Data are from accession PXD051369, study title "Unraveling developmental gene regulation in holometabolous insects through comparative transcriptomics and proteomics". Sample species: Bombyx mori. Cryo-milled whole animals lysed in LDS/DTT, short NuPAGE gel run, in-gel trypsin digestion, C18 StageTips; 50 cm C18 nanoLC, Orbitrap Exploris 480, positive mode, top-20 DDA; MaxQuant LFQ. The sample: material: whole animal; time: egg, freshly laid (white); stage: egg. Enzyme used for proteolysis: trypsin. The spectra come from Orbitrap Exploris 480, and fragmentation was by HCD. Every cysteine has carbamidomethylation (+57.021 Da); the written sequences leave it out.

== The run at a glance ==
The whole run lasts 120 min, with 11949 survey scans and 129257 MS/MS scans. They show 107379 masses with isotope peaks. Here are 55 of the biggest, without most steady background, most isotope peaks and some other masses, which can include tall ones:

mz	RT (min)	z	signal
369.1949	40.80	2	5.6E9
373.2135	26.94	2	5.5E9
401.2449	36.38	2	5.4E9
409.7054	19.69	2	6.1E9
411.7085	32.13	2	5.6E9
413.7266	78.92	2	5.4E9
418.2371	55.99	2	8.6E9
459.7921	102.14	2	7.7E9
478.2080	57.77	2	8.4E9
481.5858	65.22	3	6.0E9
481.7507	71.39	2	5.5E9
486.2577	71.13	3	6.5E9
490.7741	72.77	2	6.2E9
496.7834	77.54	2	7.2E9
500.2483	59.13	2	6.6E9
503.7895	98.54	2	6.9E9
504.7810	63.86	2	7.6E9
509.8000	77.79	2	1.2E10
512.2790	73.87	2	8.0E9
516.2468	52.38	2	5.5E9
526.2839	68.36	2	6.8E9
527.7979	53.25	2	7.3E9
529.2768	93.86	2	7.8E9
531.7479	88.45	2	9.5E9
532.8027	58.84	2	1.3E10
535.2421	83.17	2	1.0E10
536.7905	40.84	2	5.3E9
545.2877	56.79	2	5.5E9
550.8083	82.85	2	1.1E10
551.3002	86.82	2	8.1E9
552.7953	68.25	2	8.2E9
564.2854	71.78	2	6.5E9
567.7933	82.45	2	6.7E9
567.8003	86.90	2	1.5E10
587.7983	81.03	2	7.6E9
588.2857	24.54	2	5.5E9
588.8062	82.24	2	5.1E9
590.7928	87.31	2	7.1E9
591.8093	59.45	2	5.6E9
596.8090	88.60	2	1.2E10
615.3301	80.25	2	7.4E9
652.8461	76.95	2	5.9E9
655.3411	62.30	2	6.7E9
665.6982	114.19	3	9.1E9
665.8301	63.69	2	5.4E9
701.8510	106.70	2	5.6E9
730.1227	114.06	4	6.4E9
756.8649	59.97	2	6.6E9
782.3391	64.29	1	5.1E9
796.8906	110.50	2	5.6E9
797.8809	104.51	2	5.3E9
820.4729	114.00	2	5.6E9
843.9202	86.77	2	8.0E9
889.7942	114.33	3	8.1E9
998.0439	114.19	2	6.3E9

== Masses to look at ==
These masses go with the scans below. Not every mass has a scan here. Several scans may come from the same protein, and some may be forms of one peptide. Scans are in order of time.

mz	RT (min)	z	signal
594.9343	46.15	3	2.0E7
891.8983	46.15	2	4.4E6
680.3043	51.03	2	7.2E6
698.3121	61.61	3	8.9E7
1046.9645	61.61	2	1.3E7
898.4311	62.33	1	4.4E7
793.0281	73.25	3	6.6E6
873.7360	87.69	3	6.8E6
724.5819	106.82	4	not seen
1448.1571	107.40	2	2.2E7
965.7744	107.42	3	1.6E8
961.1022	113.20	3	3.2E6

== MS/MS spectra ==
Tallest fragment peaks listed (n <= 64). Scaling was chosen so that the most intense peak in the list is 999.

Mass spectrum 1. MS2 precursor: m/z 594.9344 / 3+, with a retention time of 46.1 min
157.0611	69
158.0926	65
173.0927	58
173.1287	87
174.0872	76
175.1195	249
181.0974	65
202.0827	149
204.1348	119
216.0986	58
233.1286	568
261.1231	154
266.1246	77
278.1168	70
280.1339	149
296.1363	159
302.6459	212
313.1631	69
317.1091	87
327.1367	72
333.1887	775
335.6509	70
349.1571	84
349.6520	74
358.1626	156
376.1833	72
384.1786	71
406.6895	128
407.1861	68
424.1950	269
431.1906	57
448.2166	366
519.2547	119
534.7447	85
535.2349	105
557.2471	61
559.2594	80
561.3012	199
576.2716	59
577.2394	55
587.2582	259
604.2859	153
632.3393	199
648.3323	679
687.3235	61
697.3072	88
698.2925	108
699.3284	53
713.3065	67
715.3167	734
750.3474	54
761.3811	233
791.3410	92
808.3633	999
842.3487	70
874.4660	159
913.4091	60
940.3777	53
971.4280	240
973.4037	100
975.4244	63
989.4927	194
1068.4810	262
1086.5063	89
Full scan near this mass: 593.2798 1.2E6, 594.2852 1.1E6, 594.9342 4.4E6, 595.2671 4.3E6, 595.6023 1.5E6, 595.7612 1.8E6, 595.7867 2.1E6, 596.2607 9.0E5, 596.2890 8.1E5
Peptide candidates: {"TGHQYQPYCSIDGTR": "very strong, 99%"}
Source protein: Vitellogenin (VG, Q27309)
Fragment matches:
157.0611	69	?
158.0926	65	y1-NH3
173.0927	58	?
173.1287	87	?
174.0872	76	?
175.1195	249	y1
181.0974	65	?
202.0827	149	?
204.1348	119	?
216.0986	58	y4-NH3++
233.1286	568	internal PY-CO
261.1231	154	internal PY
266.1246	77	internal HQ
278.1168	70	?
280.1339	149	?
296.1363	159	b3
302.6459	212	?
313.1631	69	?
317.1091	87	?
327.1367	72	?
333.1887	775	y3
335.6509	70	?
349.1571	84	b6-H2O++
349.6520	74	b6-NH3++
358.1626	156	b6++
376.1833	72	?
384.1786	71	?
406.6895	128	b7++
407.1861	68	?
424.1950	269	b4
431.1906	57	y4-NH3
448.2166	366	y4
519.2547	119	?
534.7447	85	y9++
535.2349	105	?
557.2471	61	internal HQYQ
559.2594	80	?
561.3012	199	y5
576.2716	59	?
577.2394	55	?
587.2582	259	b5
604.2859	153	?
632.3393	199	?
648.3323	679	y6
687.3235	61	a6
697.3072	88	b6-H2O
698.2925	108	b6-NH3
699.3284	53	?
713.3065	67	?
715.3167	734	b6
750.3474	54	?
761.3811	233	?
791.3410	92	y7-NH3
808.3633	999	y7
842.3487	70	?
874.4660	159	?
913.4091	60	?
940.3777	53	?
971.4280	240	y8
973.4037	100	?
975.4244	63	?
989.4927	194	?
1068.4810	262	y9
1086.5063	89	?

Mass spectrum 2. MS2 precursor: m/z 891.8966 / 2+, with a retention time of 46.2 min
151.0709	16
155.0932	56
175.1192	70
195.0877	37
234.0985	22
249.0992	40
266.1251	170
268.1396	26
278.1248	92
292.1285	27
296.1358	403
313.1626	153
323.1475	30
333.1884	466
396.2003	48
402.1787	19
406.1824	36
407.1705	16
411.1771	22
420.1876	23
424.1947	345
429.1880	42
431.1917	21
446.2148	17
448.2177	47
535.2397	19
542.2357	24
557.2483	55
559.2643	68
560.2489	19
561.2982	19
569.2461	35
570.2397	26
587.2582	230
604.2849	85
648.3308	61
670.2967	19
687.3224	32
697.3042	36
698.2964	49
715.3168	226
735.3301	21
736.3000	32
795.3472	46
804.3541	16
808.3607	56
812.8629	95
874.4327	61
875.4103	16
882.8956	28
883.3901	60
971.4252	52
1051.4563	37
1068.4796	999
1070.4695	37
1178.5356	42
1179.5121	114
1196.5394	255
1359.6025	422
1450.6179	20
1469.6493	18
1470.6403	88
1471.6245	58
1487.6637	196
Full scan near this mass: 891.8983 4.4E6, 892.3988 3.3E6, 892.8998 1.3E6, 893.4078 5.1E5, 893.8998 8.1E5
Same neutral mass as scan 1, at another charge and at about the same time. The peaks in common include scan 1's y1, y3, y4, y5, y6, y7, y8 and y9.
Peptide candidates: {"TGHQYQPYCSIDGTR": "very strong, 99%"}
Source protein: Vitellogenin (VG, Q27309)
Fragment matches:
151.0709	16	?
155.0932	56	?
175.1192	70	y1
195.0877	37	internal GH
234.0985	22	?
249.0992	40	?
266.1251	170	internal HQ
268.1396	26	a3
278.1248	92	b3-H2O
292.1285	27	internal QY
296.1358	403	b3
313.1626	153	?
323.1475	30	internal GHQ
333.1884	466	y3
396.2003	48	a4
402.1787	19	?
406.1824	36	b4-H2O
407.1705	16	b4-NH3
411.1771	22	?
420.1876	23	internal QYQ
424.1947	345	b4
429.1880	42	internal HQY
431.1917	21	y4-NH3
446.2148	17	?
448.2177	47	y4
535.2397	19	?
542.2357	24	?
557.2483	55	internal HQYQ
559.2643	68	a5
560.2489	19	?
561.2982	19	y5
569.2461	35	b5-H2O
570.2397	26	?
587.2582	230	b5
604.2849	85	?
648.3308	61	y6
670.2967	19	?
687.3224	32	a6
697.3042	36	b6-H2O
698.2964	49	b6-NH3
715.3168	226	b6
735.3301	21	y12-H2O++
736.3000	32	internal PYCSID
795.3472	46	b7-NH3
804.3541	16	y13-NH3++
808.3607	56	y7
812.8629	95	y13++
874.4327	61	?
875.4103	16	?
882.8956	28	parent-H2O++
883.3901	60	parent-NH3++
971.4252	52	y8
1051.4563	37	y9-NH3
1068.4796	999	y9
1070.4695	37	?
1178.5356	42	y10-H2O
1179.5121	114	y10-NH3
1196.5394	255	y10
1359.6025	422	y11
1450.6179	20	b12
1469.6493	18	y12-H2O
1470.6403	88	y12-NH3
1471.6245	58	?
1487.6637	196	y12

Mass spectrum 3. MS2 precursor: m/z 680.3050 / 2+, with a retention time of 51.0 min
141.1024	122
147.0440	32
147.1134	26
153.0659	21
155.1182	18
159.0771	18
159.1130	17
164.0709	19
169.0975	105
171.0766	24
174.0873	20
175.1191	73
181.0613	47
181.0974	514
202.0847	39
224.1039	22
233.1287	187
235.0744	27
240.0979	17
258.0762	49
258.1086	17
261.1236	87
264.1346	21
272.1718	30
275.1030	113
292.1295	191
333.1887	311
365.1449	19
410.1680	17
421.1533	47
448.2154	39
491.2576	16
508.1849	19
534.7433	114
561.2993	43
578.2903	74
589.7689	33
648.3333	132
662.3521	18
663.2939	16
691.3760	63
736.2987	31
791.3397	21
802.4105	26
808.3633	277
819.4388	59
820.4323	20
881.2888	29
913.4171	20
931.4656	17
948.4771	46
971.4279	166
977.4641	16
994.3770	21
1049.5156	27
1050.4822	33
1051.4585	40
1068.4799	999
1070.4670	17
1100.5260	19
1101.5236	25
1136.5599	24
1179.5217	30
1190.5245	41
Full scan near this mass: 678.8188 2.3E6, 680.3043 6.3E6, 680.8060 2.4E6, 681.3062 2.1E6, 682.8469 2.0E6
Relative to scan 2, this peptide measures about 423.18 Da lighter. Recurring here: scan 2's y1, y3, y4, y5, y6, y7, y8 and y9. Shifted by that mass: that scan's b6 to 292.1295 (b2 here).
Peptide candidates: {"YQPYCSIDGTR": "very strong, 99%"}
Source protein: Vitellogenin (VG, Q27309)
Fragment matches:
141.1024	122	?
147.0440	32	?
147.1134	26	?
153.0659	21	?
155.1182	18	?
159.0771	18	internal GT
159.1130	17	?
164.0709	19	?
169.0975	105	?
171.0766	24	?
174.0873	20	?
175.1191	73	y1
181.0613	47	?
181.0974	514	?
202.0847	39	?
224.1039	22	?
233.1287	187	internal PY-CO
235.0744	27	?
240.0979	17	?
258.0762	49	?
258.1086	17	?
261.1236	87	internal PY
264.1346	21	a2
272.1718	30	?
275.1030	113	b2-NH3
292.1295	191	b2
333.1887	311	y3
365.1449	19	?
410.1680	17	?
421.1533	47	internal PYC
448.2154	39	y4
491.2576	16	?
508.1849	19	internal PYCS
534.7433	114	y9++
561.2993	43	y5
578.2903	74	?
589.7689	33	y10-H2O++
648.3333	132	y6
662.3521	18	?
663.2939	16	?
691.3760	63	?
736.2987	31	internal PYCSID
791.3397	21	y7-NH3
802.4105	26	?
808.3633	277	y7
819.4388	59	?
820.4323	20	?
881.2888	29	?
913.4171	20	?
931.4656	17	?
948.4771	46	?
971.4279	166	y8
977.4641	16	?
994.3770	21	?
1049.5156	27	?
1050.4822	33	?
1051.4585	40	y9-NH3
1068.4799	999	y9
1070.4670	17	?
1100.5260	19	?
1101.5236	25	?
1136.5599	24	?
1179.5217	30	y10-NH3
1190.5245	41	?

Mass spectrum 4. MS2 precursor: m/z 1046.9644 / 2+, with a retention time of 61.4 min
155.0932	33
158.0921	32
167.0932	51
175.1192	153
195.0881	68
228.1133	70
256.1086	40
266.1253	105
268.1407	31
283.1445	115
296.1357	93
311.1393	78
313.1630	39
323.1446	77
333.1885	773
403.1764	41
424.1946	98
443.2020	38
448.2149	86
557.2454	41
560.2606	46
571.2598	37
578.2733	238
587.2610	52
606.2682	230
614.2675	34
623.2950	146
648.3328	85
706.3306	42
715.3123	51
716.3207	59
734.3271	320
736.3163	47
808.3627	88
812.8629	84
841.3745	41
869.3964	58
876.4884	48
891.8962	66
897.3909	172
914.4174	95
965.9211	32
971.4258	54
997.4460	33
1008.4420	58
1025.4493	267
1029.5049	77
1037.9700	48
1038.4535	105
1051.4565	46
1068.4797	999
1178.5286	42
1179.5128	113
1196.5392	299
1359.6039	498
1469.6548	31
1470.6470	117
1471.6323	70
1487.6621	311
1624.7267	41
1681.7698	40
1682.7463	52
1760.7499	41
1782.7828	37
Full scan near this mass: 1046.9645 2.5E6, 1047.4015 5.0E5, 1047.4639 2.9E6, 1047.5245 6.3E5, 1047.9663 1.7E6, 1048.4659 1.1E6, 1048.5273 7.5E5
Against scan 1, the neutral mass is about 310.13 Da heavier. The peaks in common include that scan's y1, y3, y4, y6, y7, y8 and y9. Moved by the same mass: that scan's b3 to 606.2682 (b5 here), b4 to 734.3271 (b6 here), b5 to 897.3909 (b7 here), b6 to 1025.4493 (b8 here).
Peptide candidates: {"YFTGHQYQPYCSIDGTR": "very strong, 99%"}
Source protein: Vitellogenin (VG, Q27309)
Fragment matches:
155.0932	33	?
158.0921	32	y1-NH3
167.0932	51	internal GH-CO
175.1192	153	y1
195.0881	68	internal GH
228.1133	70	?
256.1086	40	?
266.1253	105	internal HQ
268.1407	31	?
283.1445	115	a2
296.1357	93	internal TGH
311.1393	78	b2
313.1630	39	?
323.1446	77	internal GHQ
333.1885	773	y3
403.1764	41	?
424.1946	98	internal TGHQ
443.2020	38	internal FTGH
448.2149	86	y4
557.2454	41	internal HQYQ
560.2606	46	?
571.2598	37	?
578.2733	238	a5
587.2610	52	?
606.2682	230	b5
614.2675	34	?
623.2950	146	?
648.3328	85	y6
706.3306	42	a6
715.3123	51	?
716.3207	59	b6-H2O
734.3271	320	b6
736.3163	47	?
808.3627	88	y7
812.8629	84	y13++
841.3745	41	y14++
869.3964	58	a7
876.4884	48	?
891.8962	66	y15++
897.3909	172	b7
914.4174	95	?
965.9211	32	?
971.4258	54	y8
997.4460	33	?
1008.4420	58	?
1025.4493	267	b8
1029.5049	77	?
1037.9700	48	?
1038.4535	105	parent-NH3++
1051.4565	46	y9-NH3
1068.4797	999	y9
1178.5286	42	y10-H2O
1179.5128	113	y10-NH3
1196.5392	299	y10
1359.6039	498	y11
1469.6548	31	y12-H2O
1470.6470	117	y12-NH3
1471.6323	70	?
1487.6621	311	y12
1624.7267	41	y13
1681.7698	40	?
1682.7463	52	?
1760.7499	41	b14
1782.7828	37	y15

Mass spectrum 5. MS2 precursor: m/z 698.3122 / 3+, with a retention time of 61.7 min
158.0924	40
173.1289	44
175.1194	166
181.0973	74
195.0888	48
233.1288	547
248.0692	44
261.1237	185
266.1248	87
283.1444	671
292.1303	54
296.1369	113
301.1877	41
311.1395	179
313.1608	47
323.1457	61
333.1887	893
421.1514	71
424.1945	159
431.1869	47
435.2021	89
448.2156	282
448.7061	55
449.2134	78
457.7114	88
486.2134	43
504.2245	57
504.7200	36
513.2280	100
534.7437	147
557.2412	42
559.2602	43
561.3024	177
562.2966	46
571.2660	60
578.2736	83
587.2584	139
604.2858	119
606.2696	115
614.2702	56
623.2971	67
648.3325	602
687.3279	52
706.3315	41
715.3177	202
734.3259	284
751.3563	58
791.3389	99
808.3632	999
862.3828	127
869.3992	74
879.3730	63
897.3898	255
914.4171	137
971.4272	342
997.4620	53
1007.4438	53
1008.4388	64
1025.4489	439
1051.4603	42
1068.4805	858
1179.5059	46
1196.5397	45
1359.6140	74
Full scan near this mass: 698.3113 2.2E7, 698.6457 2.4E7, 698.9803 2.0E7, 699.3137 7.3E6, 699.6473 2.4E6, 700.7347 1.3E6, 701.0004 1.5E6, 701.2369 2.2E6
Same neutral mass as scan 4, at another charge and at about the same time. Shared peaks include that scan's y3, y4, y6, y7, y8, y9, y10 and y11.
Peptide candidates: {"YFTGHQYQPYCSIDGTR": "very strong, 99%"}
Source protein: Vitellogenin (VG, Q27309)
Fragment matches:
158.0924	40	y1-NH3
173.1289	44	?
175.1194	166	y1
181.0973	74	?
195.0888	48	internal GH
233.1288	547	internal PY-CO
248.0692	44	internal CS
261.1237	185	internal PY
266.1248	87	internal HQ
283.1444	671	a2
292.1303	54	internal QY
296.1369	113	internal TGH
301.1877	41	?
311.1395	179	b2
313.1608	47	?
323.1457	61	internal GHQ
333.1887	893	y3
421.1514	71	internal PYC
424.1945	159	internal TGHQ
431.1869	47	y4-NH3
435.2021	89	?
448.2156	282	y4
448.7061	55	?
449.2134	78	?
457.7114	88	?
486.2134	43	y8++
504.2245	57	b8-H2O++
504.7200	36	b8-NH3++
513.2280	100	b8++
534.7437	147	y9++
557.2412	42	?
559.2602	43	?
561.3024	177	y5
562.2966	46	?
571.2660	60	?
578.2736	83	a5
587.2584	139	?
604.2858	119	?
606.2696	115	b5
614.2702	56	?
623.2971	67	?
648.3325	602	y6
687.3279	52	?
706.3315	41	a6
715.3177	202	?
734.3259	284	b6
751.3563	58	?
791.3389	99	y7-NH3
808.3632	999	y7
862.3828	127	?
869.3992	74	a7
879.3730	63	b7-H2O
897.3898	255	b7
914.4171	137	?
971.4272	342	y8
997.4620	53	?
1007.4438	53	b8-H2O
1008.4388	64	b8-H2O isotope
1025.4489	439	b8
1051.4603	42	y9-NH3
1068.4805	858	y9
1179.5059	46	y10-NH3
1196.5397	45	y10
1359.6140	74	y11

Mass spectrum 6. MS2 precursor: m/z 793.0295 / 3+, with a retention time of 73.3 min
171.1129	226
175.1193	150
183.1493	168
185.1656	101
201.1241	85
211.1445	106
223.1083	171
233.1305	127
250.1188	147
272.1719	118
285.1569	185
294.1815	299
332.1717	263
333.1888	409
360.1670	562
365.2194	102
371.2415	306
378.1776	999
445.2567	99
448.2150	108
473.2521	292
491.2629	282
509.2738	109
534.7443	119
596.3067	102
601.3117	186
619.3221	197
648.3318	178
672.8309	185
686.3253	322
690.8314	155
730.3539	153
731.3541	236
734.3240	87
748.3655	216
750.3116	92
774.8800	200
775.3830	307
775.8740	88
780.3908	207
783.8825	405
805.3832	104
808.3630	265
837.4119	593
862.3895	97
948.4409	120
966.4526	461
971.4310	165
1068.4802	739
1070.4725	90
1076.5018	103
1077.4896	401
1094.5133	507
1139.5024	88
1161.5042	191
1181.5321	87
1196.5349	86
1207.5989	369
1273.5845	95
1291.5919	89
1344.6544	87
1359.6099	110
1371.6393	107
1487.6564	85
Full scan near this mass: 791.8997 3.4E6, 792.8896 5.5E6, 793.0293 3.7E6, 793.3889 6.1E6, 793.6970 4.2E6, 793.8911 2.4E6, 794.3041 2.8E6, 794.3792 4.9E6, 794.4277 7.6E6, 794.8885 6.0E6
Against scan 5, this peptide measures about 284.15 Da heavier. Shared peaks include scan 5's y3, y6, y7, y8, y9, y9++, y10 and y11. Moved by the same mass: that scan's b7 to 1181.5321 (b10 here).
Peptide candidates: {"VANYFTGHQYQPYCSIDGTR": "very strong, 99%"}
Source protein: Vitellogenin (VG, Q27309)
Fragment matches:
171.1129	226	b2
175.1193	150	y1
183.1493	168	?
185.1656	101	?
201.1241	85	?
211.1445	106	?
223.1083	171	?
233.1305	127	?
250.1188	147	?
272.1719	118	?
285.1569	185	b3
294.1815	299	?
332.1717	263	?
333.1888	409	y3
360.1670	562	?
365.2194	102	?
371.2415	306	?
378.1776	999	?
445.2567	99	?
448.2150	108	b4
473.2521	292	?
491.2629	282	?
509.2738	109	?
534.7443	119	y9++
596.3067	102	?
601.3117	186	?
619.3221	197	?
648.3318	178	y6
672.8309	185	?
686.3253	322	?
690.8314	155	?
730.3539	153	?
731.3541	236	?
734.3240	87	?
748.3655	216	?
750.3116	92	?
774.8800	200	?
775.3830	307	?
775.8740	88	?
780.3908	207	?
783.8825	405	?
805.3832	104	?
808.3630	265	y7
837.4119	593	?
862.3895	97	?
948.4409	120	?
966.4526	461	?
971.4310	165	y8
1068.4802	739	y9
1070.4725	90	?
1076.5018	103	?
1077.4896	401	?
1094.5133	507	?
1139.5024	88	y19++
1161.5042	191	?
1181.5321	87	b10
1196.5349	86	y10
1207.5989	369	?
1273.5845	95	?
1291.5919	89	b11-H2O
1344.6544	87	?
1359.6099	110	y11
1371.6393	107	?
1487.6564	85	y12

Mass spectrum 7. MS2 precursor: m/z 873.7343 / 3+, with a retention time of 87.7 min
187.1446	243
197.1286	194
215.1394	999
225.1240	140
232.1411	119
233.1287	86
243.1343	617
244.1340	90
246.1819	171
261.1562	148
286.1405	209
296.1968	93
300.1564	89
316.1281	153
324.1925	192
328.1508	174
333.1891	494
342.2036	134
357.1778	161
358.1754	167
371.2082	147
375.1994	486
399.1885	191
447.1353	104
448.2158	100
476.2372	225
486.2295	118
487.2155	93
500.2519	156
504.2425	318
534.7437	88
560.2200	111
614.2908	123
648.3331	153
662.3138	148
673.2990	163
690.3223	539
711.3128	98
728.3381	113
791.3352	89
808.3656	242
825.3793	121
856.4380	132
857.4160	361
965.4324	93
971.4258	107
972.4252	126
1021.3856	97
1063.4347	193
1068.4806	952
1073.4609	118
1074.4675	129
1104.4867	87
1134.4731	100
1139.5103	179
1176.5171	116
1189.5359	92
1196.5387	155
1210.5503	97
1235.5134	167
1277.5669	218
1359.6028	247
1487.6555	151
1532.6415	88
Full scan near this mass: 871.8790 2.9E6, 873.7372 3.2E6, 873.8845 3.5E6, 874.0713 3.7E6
Against scan 6, this peptide measures about 242.11 Da heavier. Shared peaks include that scan's y7, y8, y9, y9++, y10, y11, y12 and y19++.
Peptide candidates: {"ELVANYFTGHQYQPYCSIDGTR": "very strong, 99%"}
Source protein: Vitellogenin (VG, Q27309)
Fragment matches:
187.1446	243	?
197.1286	194	?
215.1394	999	a2
225.1240	140	b2-H2O
232.1411	119	?
233.1287	86	?
243.1343	617	b2
244.1340	90	?
246.1819	171	?
261.1562	148	?
286.1405	209	internal IDG
296.1968	93	?
300.1564	89	?
316.1281	153	?
324.1925	192	b3-H2O
328.1508	174	?
333.1891	494	y3
342.2036	134	b3
357.1778	161	?
358.1754	167	?
371.2082	147	?
375.1994	486	?
399.1885	191	?
447.1353	104	?
448.2158	100	y4
476.2372	225	?
486.2295	118	?
487.2155	93	?
500.2519	156	?
504.2425	318	?
534.7437	88	y9++
560.2200	111	?
614.2908	123	?
648.3331	153	y6
662.3138	148	?
673.2990	163	?
690.3223	539	?
711.3128	98	?
728.3381	113	?
791.3352	89	y7-NH3
808.3656	242	y7
825.3793	121	?
856.4380	132	?
857.4160	361	?
965.4324	93	y16++
971.4258	107	y8
972.4252	126	y8 isotope
1021.3856	97	?
1063.4347	193	?
1068.4806	952	y9
1073.4609	118	?
1074.4675	129	?
1104.4867	87	?
1134.4731	100	?
1139.5103	179	y19++
1176.5171	116	?
1189.5359	92	?
1196.5387	155	y10
1210.5503	97	?
1235.5134	167	?
1277.5669	218	?
1359.6028	247	y11
1487.6555	151	y12
1532.6415	88	?

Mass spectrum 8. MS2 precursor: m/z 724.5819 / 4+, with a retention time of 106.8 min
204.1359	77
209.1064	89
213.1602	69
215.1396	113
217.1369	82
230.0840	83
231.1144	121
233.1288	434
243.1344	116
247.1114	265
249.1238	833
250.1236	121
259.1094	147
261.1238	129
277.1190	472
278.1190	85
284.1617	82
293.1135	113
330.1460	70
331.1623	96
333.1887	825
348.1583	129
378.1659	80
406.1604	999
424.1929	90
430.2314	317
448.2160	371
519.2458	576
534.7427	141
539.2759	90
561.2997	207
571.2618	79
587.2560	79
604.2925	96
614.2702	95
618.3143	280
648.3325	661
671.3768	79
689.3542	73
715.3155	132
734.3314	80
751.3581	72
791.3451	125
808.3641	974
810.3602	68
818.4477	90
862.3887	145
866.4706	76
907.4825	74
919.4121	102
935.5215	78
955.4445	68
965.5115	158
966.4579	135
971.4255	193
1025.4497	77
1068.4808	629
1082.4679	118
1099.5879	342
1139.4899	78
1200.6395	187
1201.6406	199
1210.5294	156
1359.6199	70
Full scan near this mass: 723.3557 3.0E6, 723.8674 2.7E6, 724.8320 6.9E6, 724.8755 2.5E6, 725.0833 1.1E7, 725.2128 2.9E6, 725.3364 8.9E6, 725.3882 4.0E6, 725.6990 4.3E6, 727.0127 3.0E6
Against scan 7, the neutral mass is about 276.12 Da heavier. The peaks in common include that scan's y3, y4, y6, y7, y8, y9 and y9++. Moved by the same mass: scan 7's b2 to 519.2458 (b4 here), b3 to 618.3143 (b5 here).
Peptide candidates: {"(ac)-AYELVANYFTGHQYQPYCSIDGTR": "strong, 90%"}
Source protein: Vitellogenin (VG, Q27309)
Fragment matches:
204.1359	77	?
209.1064	89	?
213.1602	69	internal LV
215.1396	113	internal EL-CO
217.1369	82	?
230.0840	83	?
231.1144	121	?
233.1288	434	internal PY-CO
243.1344	116	internal EL
247.1114	265	?
249.1238	833	a2
250.1236	121	?
259.1094	147	b2-H2O
261.1238	129	internal PY
277.1190	472	b2
278.1190	85	?
284.1617	82	?
293.1135	113	internal YE
330.1460	70	?
331.1623	96	?
333.1887	825	y3
348.1583	129	?
378.1659	80	a3
406.1604	999	b3
424.1929	90	internal TGHQ
430.2314	317	?
448.2160	371	y4
519.2458	576	b4
534.7427	141	y9++
539.2759	90	?
561.2997	207	y5
571.2618	79	?
587.2560	79	?
604.2925	96	?
614.2702	95	?
618.3143	280	b5
648.3325	661	y6
671.3768	79	?
689.3542	73	b6
715.3155	132	?
734.3314	80	?
751.3581	72	?
791.3451	125	?
808.3641	974	y7
810.3602	68	?
818.4477	90	?
862.3887	145	?
866.4706	76	?
907.4825	74	?
919.4121	102	?
935.5215	78	?
955.4445	68	?
965.5115	158	?
966.4579	135	b8
971.4255	193	y8
1025.4497	77	?
1068.4808	629	y9
1082.4679	118	?
1099.5879	342	?
1139.4899	78	?
1200.6395	187	?
1201.6406	199	?
1210.5294	156	?
1359.6199	70	?

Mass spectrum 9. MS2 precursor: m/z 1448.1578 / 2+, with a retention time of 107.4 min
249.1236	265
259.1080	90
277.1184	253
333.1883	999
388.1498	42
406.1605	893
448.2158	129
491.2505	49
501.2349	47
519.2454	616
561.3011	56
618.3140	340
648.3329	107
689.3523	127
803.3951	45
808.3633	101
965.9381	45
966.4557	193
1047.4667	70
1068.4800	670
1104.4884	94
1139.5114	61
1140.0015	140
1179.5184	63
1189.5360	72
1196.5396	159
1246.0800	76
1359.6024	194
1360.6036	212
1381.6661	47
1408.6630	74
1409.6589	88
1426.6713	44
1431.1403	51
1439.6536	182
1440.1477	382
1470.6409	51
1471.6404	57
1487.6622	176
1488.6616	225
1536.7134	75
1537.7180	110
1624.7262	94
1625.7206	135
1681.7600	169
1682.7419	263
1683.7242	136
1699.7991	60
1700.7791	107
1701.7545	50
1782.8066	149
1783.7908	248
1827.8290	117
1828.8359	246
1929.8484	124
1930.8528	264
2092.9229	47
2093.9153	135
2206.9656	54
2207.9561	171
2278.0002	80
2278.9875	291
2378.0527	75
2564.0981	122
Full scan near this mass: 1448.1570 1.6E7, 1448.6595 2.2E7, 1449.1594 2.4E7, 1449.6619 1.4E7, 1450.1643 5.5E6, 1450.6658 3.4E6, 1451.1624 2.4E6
The same neutral mass as scan 8, in a different charge state. Shared peaks include scan 8's b6, b8, y3, y4, y5, y6, y7 and y9.
Peptide candidates: {"(ac)-AYELVANYFTGHQYQPYCSIDGTR": "strong, 85%", "something else": "very weak, 15%"}
Source protein: Vitellogenin (VG, Q27309)
Fragment matches:
249.1236	265	a2
259.1080	90	b2-H2O
277.1184	253	b2
333.1883	999	y3
388.1498	42	b3-H2O
406.1605	893	b3
448.2158	129	y4
491.2505	49	a4
501.2349	47	b4-H2O
519.2454	616	b4
561.3011	56	y5
618.3140	340	b5
648.3329	107	y6
689.3523	127	b6
803.3951	45	b7
808.3633	101	y7
965.9381	45	?
966.4557	193	b8
1047.4667	70	?
1068.4800	670	y9
1104.4884	94	?
1139.5114	61	y19++
1140.0015	140	?
1179.5184	63	y10-NH3
1189.5360	72	?
1196.5396	159	y10
1246.0800	76	?
1359.6024	194	y11
1360.6036	212	y11 isotope
1381.6661	47	?
1408.6630	74	b12
1409.6589	88	b12 isotope
1426.6713	44	?
1431.1403	51	?
1439.6536	182	parent-NH3++
1440.1477	382	parent-NH3++ isotope
1470.6409	51	y12-NH3
1471.6404	57	y12-NH3 isotope
1487.6622	176	y12
1488.6616	225	y12 isotope
1536.7134	75	b13
1537.7180	110	b13 isotope
1624.7262	94	y13
1625.7206	135	y13 isotope
1681.7600	169	?
1682.7419	263	b14-NH3
1683.7242	136	?
1699.7991	60	?
1700.7791	107	?
1701.7545	50	?
1782.8066	149	?
1783.7908	248	?
1827.8290	117	b15
1828.8359	246	b15 isotope
1929.8484	124	y16
1930.8528	264	y16 isotope
2092.9229	47	y17
2093.9153	135	?
2206.9656	54	y18
2207.9561	171	?
2278.0002	80	y19
2278.9875	291	?
2378.0527	75	?
2564.0981	122	?

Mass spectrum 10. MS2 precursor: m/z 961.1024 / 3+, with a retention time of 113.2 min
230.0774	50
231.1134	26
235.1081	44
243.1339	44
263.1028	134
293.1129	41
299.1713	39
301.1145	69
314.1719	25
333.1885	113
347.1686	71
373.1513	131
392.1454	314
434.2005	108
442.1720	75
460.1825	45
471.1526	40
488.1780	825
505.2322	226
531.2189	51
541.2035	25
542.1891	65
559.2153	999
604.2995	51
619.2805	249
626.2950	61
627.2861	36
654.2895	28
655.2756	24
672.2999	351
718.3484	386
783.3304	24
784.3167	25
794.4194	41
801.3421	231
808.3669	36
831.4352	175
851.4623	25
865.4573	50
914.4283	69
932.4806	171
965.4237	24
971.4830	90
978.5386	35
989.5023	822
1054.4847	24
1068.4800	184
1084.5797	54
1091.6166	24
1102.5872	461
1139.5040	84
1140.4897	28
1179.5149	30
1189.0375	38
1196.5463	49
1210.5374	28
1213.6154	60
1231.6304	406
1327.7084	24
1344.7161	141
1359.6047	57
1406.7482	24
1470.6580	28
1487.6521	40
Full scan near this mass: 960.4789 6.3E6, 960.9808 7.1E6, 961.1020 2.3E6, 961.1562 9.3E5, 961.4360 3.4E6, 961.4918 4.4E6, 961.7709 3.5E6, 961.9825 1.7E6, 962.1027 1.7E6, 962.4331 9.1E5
Peptide candidates: {"(fo)-AYELVANYFTGHQYQPYCSIDGTR": "very weak, 35%", "something else": "moderate, 65%"}
Source protein: Vitellogenin (VG, Q27309), if the peptide is right
Fragment matches:
230.0774	50	?
231.1134	26	?
235.1081	44	a2
243.1339	44	?
263.1028	134	b2
293.1129	41	?
299.1713	39	?
301.1145	69	?
314.1719	25	?
333.1885	113	y3
347.1686	71	?
373.1513	131	?
392.1454	314	b3
434.2005	108	?
442.1720	75	?
460.1825	45	?
471.1526	40	?
488.1780	825	?
505.2322	226	b4
531.2189	51	?
541.2035	25	?
542.1891	65	?
559.2153	999	?
604.2995	51	b5
619.2805	249	?
626.2950	61	?
627.2861	36	?
654.2895	28	?
655.2756	24	?
672.2999	351	?
718.3484	386	?
783.3304	24	?
784.3167	25	?
794.4194	41	?
801.3421	231	?
808.3669	36	y7
831.4352	175	?
851.4623	25	?
865.4573	50	?
914.4283	69	?
932.4806	171	?
965.4237	24	y16++
971.4830	90	?
978.5386	35	?
989.5023	822	?
1054.4847	24	?
1068.4800	184	y9
1084.5797	54	?
1091.6166	24	?
1102.5872	461	?
1139.5040	84	y19++
1140.4897	28	?
1179.5149	30	y10-NH3
1189.0375	38	y20++
1196.5463	49	y10
1210.5374	28	?
1213.6154	60	?
1231.6304	406	?
1327.7084	24	?
1344.7161	141	?
1359.6047	57	y11
1406.7482	24	?
1470.6580	28	?
1487.6521	40	y12

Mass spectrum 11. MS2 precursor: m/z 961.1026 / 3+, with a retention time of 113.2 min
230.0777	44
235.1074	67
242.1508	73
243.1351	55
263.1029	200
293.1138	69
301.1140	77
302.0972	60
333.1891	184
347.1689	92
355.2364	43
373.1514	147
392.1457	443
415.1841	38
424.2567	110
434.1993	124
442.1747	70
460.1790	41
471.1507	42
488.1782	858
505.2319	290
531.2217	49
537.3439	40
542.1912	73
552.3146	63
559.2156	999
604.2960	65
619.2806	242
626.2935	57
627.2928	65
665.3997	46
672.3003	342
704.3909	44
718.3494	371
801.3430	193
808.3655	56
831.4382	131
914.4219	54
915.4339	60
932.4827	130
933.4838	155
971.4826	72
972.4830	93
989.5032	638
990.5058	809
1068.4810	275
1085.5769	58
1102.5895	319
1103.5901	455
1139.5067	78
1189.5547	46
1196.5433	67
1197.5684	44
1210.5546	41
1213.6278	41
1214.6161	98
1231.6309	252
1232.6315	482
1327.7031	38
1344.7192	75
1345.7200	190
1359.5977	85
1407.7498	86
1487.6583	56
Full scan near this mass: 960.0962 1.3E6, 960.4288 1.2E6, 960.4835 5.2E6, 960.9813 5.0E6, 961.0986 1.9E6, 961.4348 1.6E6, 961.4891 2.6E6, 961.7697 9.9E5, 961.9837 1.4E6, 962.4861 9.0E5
Peptide candidates: {"(fo)-AYELVANYFTGHQYQPYCSIDGTR": "weak, 40%", "something else": "weak, 60%"}
Source protein: Vitellogenin (VG, Q27309), if the peptide is right
Fragment matches:
230.0777	44	?
235.1074	67	a2
242.1508	73	?
243.1351	55	?
263.1029	200	b2
293.1138	69	?
301.1140	77	?
302.0972	60	?
333.1891	184	y3
347.1689	92	?
355.2364	43	?
373.1514	147	?
392.1457	443	b3
415.1841	38	?
424.2567	110	?
434.1993	124	?
442.1747	70	?
460.1790	41	?
471.1507	42	?
488.1782	858	?
505.2319	290	b4
531.2217	49	?
537.3439	40	?
542.1912	73	?
552.3146	63	?
559.2156	999	?
604.2960	65	b5
619.2806	242	?
626.2935	57	?
627.2928	65	?
665.3997	46	?
672.3003	342	?
704.3909	44	?
718.3494	371	?
801.3430	193	?
808.3655	56	y7
831.4382	131	?
914.4219	54	?
915.4339	60	?
932.4827	130	?
933.4838	155	?
971.4826	72	?
972.4830	93	?
989.5032	638	?
990.5058	809	?
1068.4810	275	y9
1085.5769	58	?
1102.5895	319	?
1103.5901	455	?
1139.5067	78	y19++
1189.5547	46	?
1196.5433	67	y10
1197.5684	44	?
1210.5546	41	?
1213.6278	41	?
1214.6161	98	?
1231.6309	252	?
1232.6315	482	?
1327.7031	38	?
1344.7192	75	?
1345.7200	190	?
1359.5977	85	y11
1407.7498	86	?
1487.6583	56	y12

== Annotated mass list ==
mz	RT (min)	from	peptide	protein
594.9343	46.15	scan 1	TGHQYQPYCSIDGTR	VG
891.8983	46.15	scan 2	TGHQYQPYCSIDGTR	VG
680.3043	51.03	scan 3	YQPYCSIDGTR	VG
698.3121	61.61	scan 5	YFTGHQYQPYCSIDGTR	VG
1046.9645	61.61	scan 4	YFTGHQYQPYCSIDGTR	VG
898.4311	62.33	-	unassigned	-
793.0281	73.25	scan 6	VANYFTGHQYQPYCSIDGTR	VG
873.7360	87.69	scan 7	ELVANYFTGHQYQPYCSIDGTR	VG
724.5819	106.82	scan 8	(ac)-AYELVANYFTGHQYQPYCSIDGTR	VG
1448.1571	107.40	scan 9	(ac)-AYELVANYFTGHQYQPYCSIDGTR	VG
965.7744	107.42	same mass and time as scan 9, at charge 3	(ac)-AYELVANYFTGHQYQPYCSIDGTR	VG
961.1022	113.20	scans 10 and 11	(fo)-AYELVANYFTGHQYQPYCSIDGTR (only a guess)	VG, if the peptide is right

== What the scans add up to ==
- Scans 1, 2, 3, 4, 5, 6, 7, 8 and 9: 6 peptides of Vitellogenin (VG, Q27309). These scans cover residues 1434-1457 of its 1782 residues. Scans 10 and 11 may belong here too.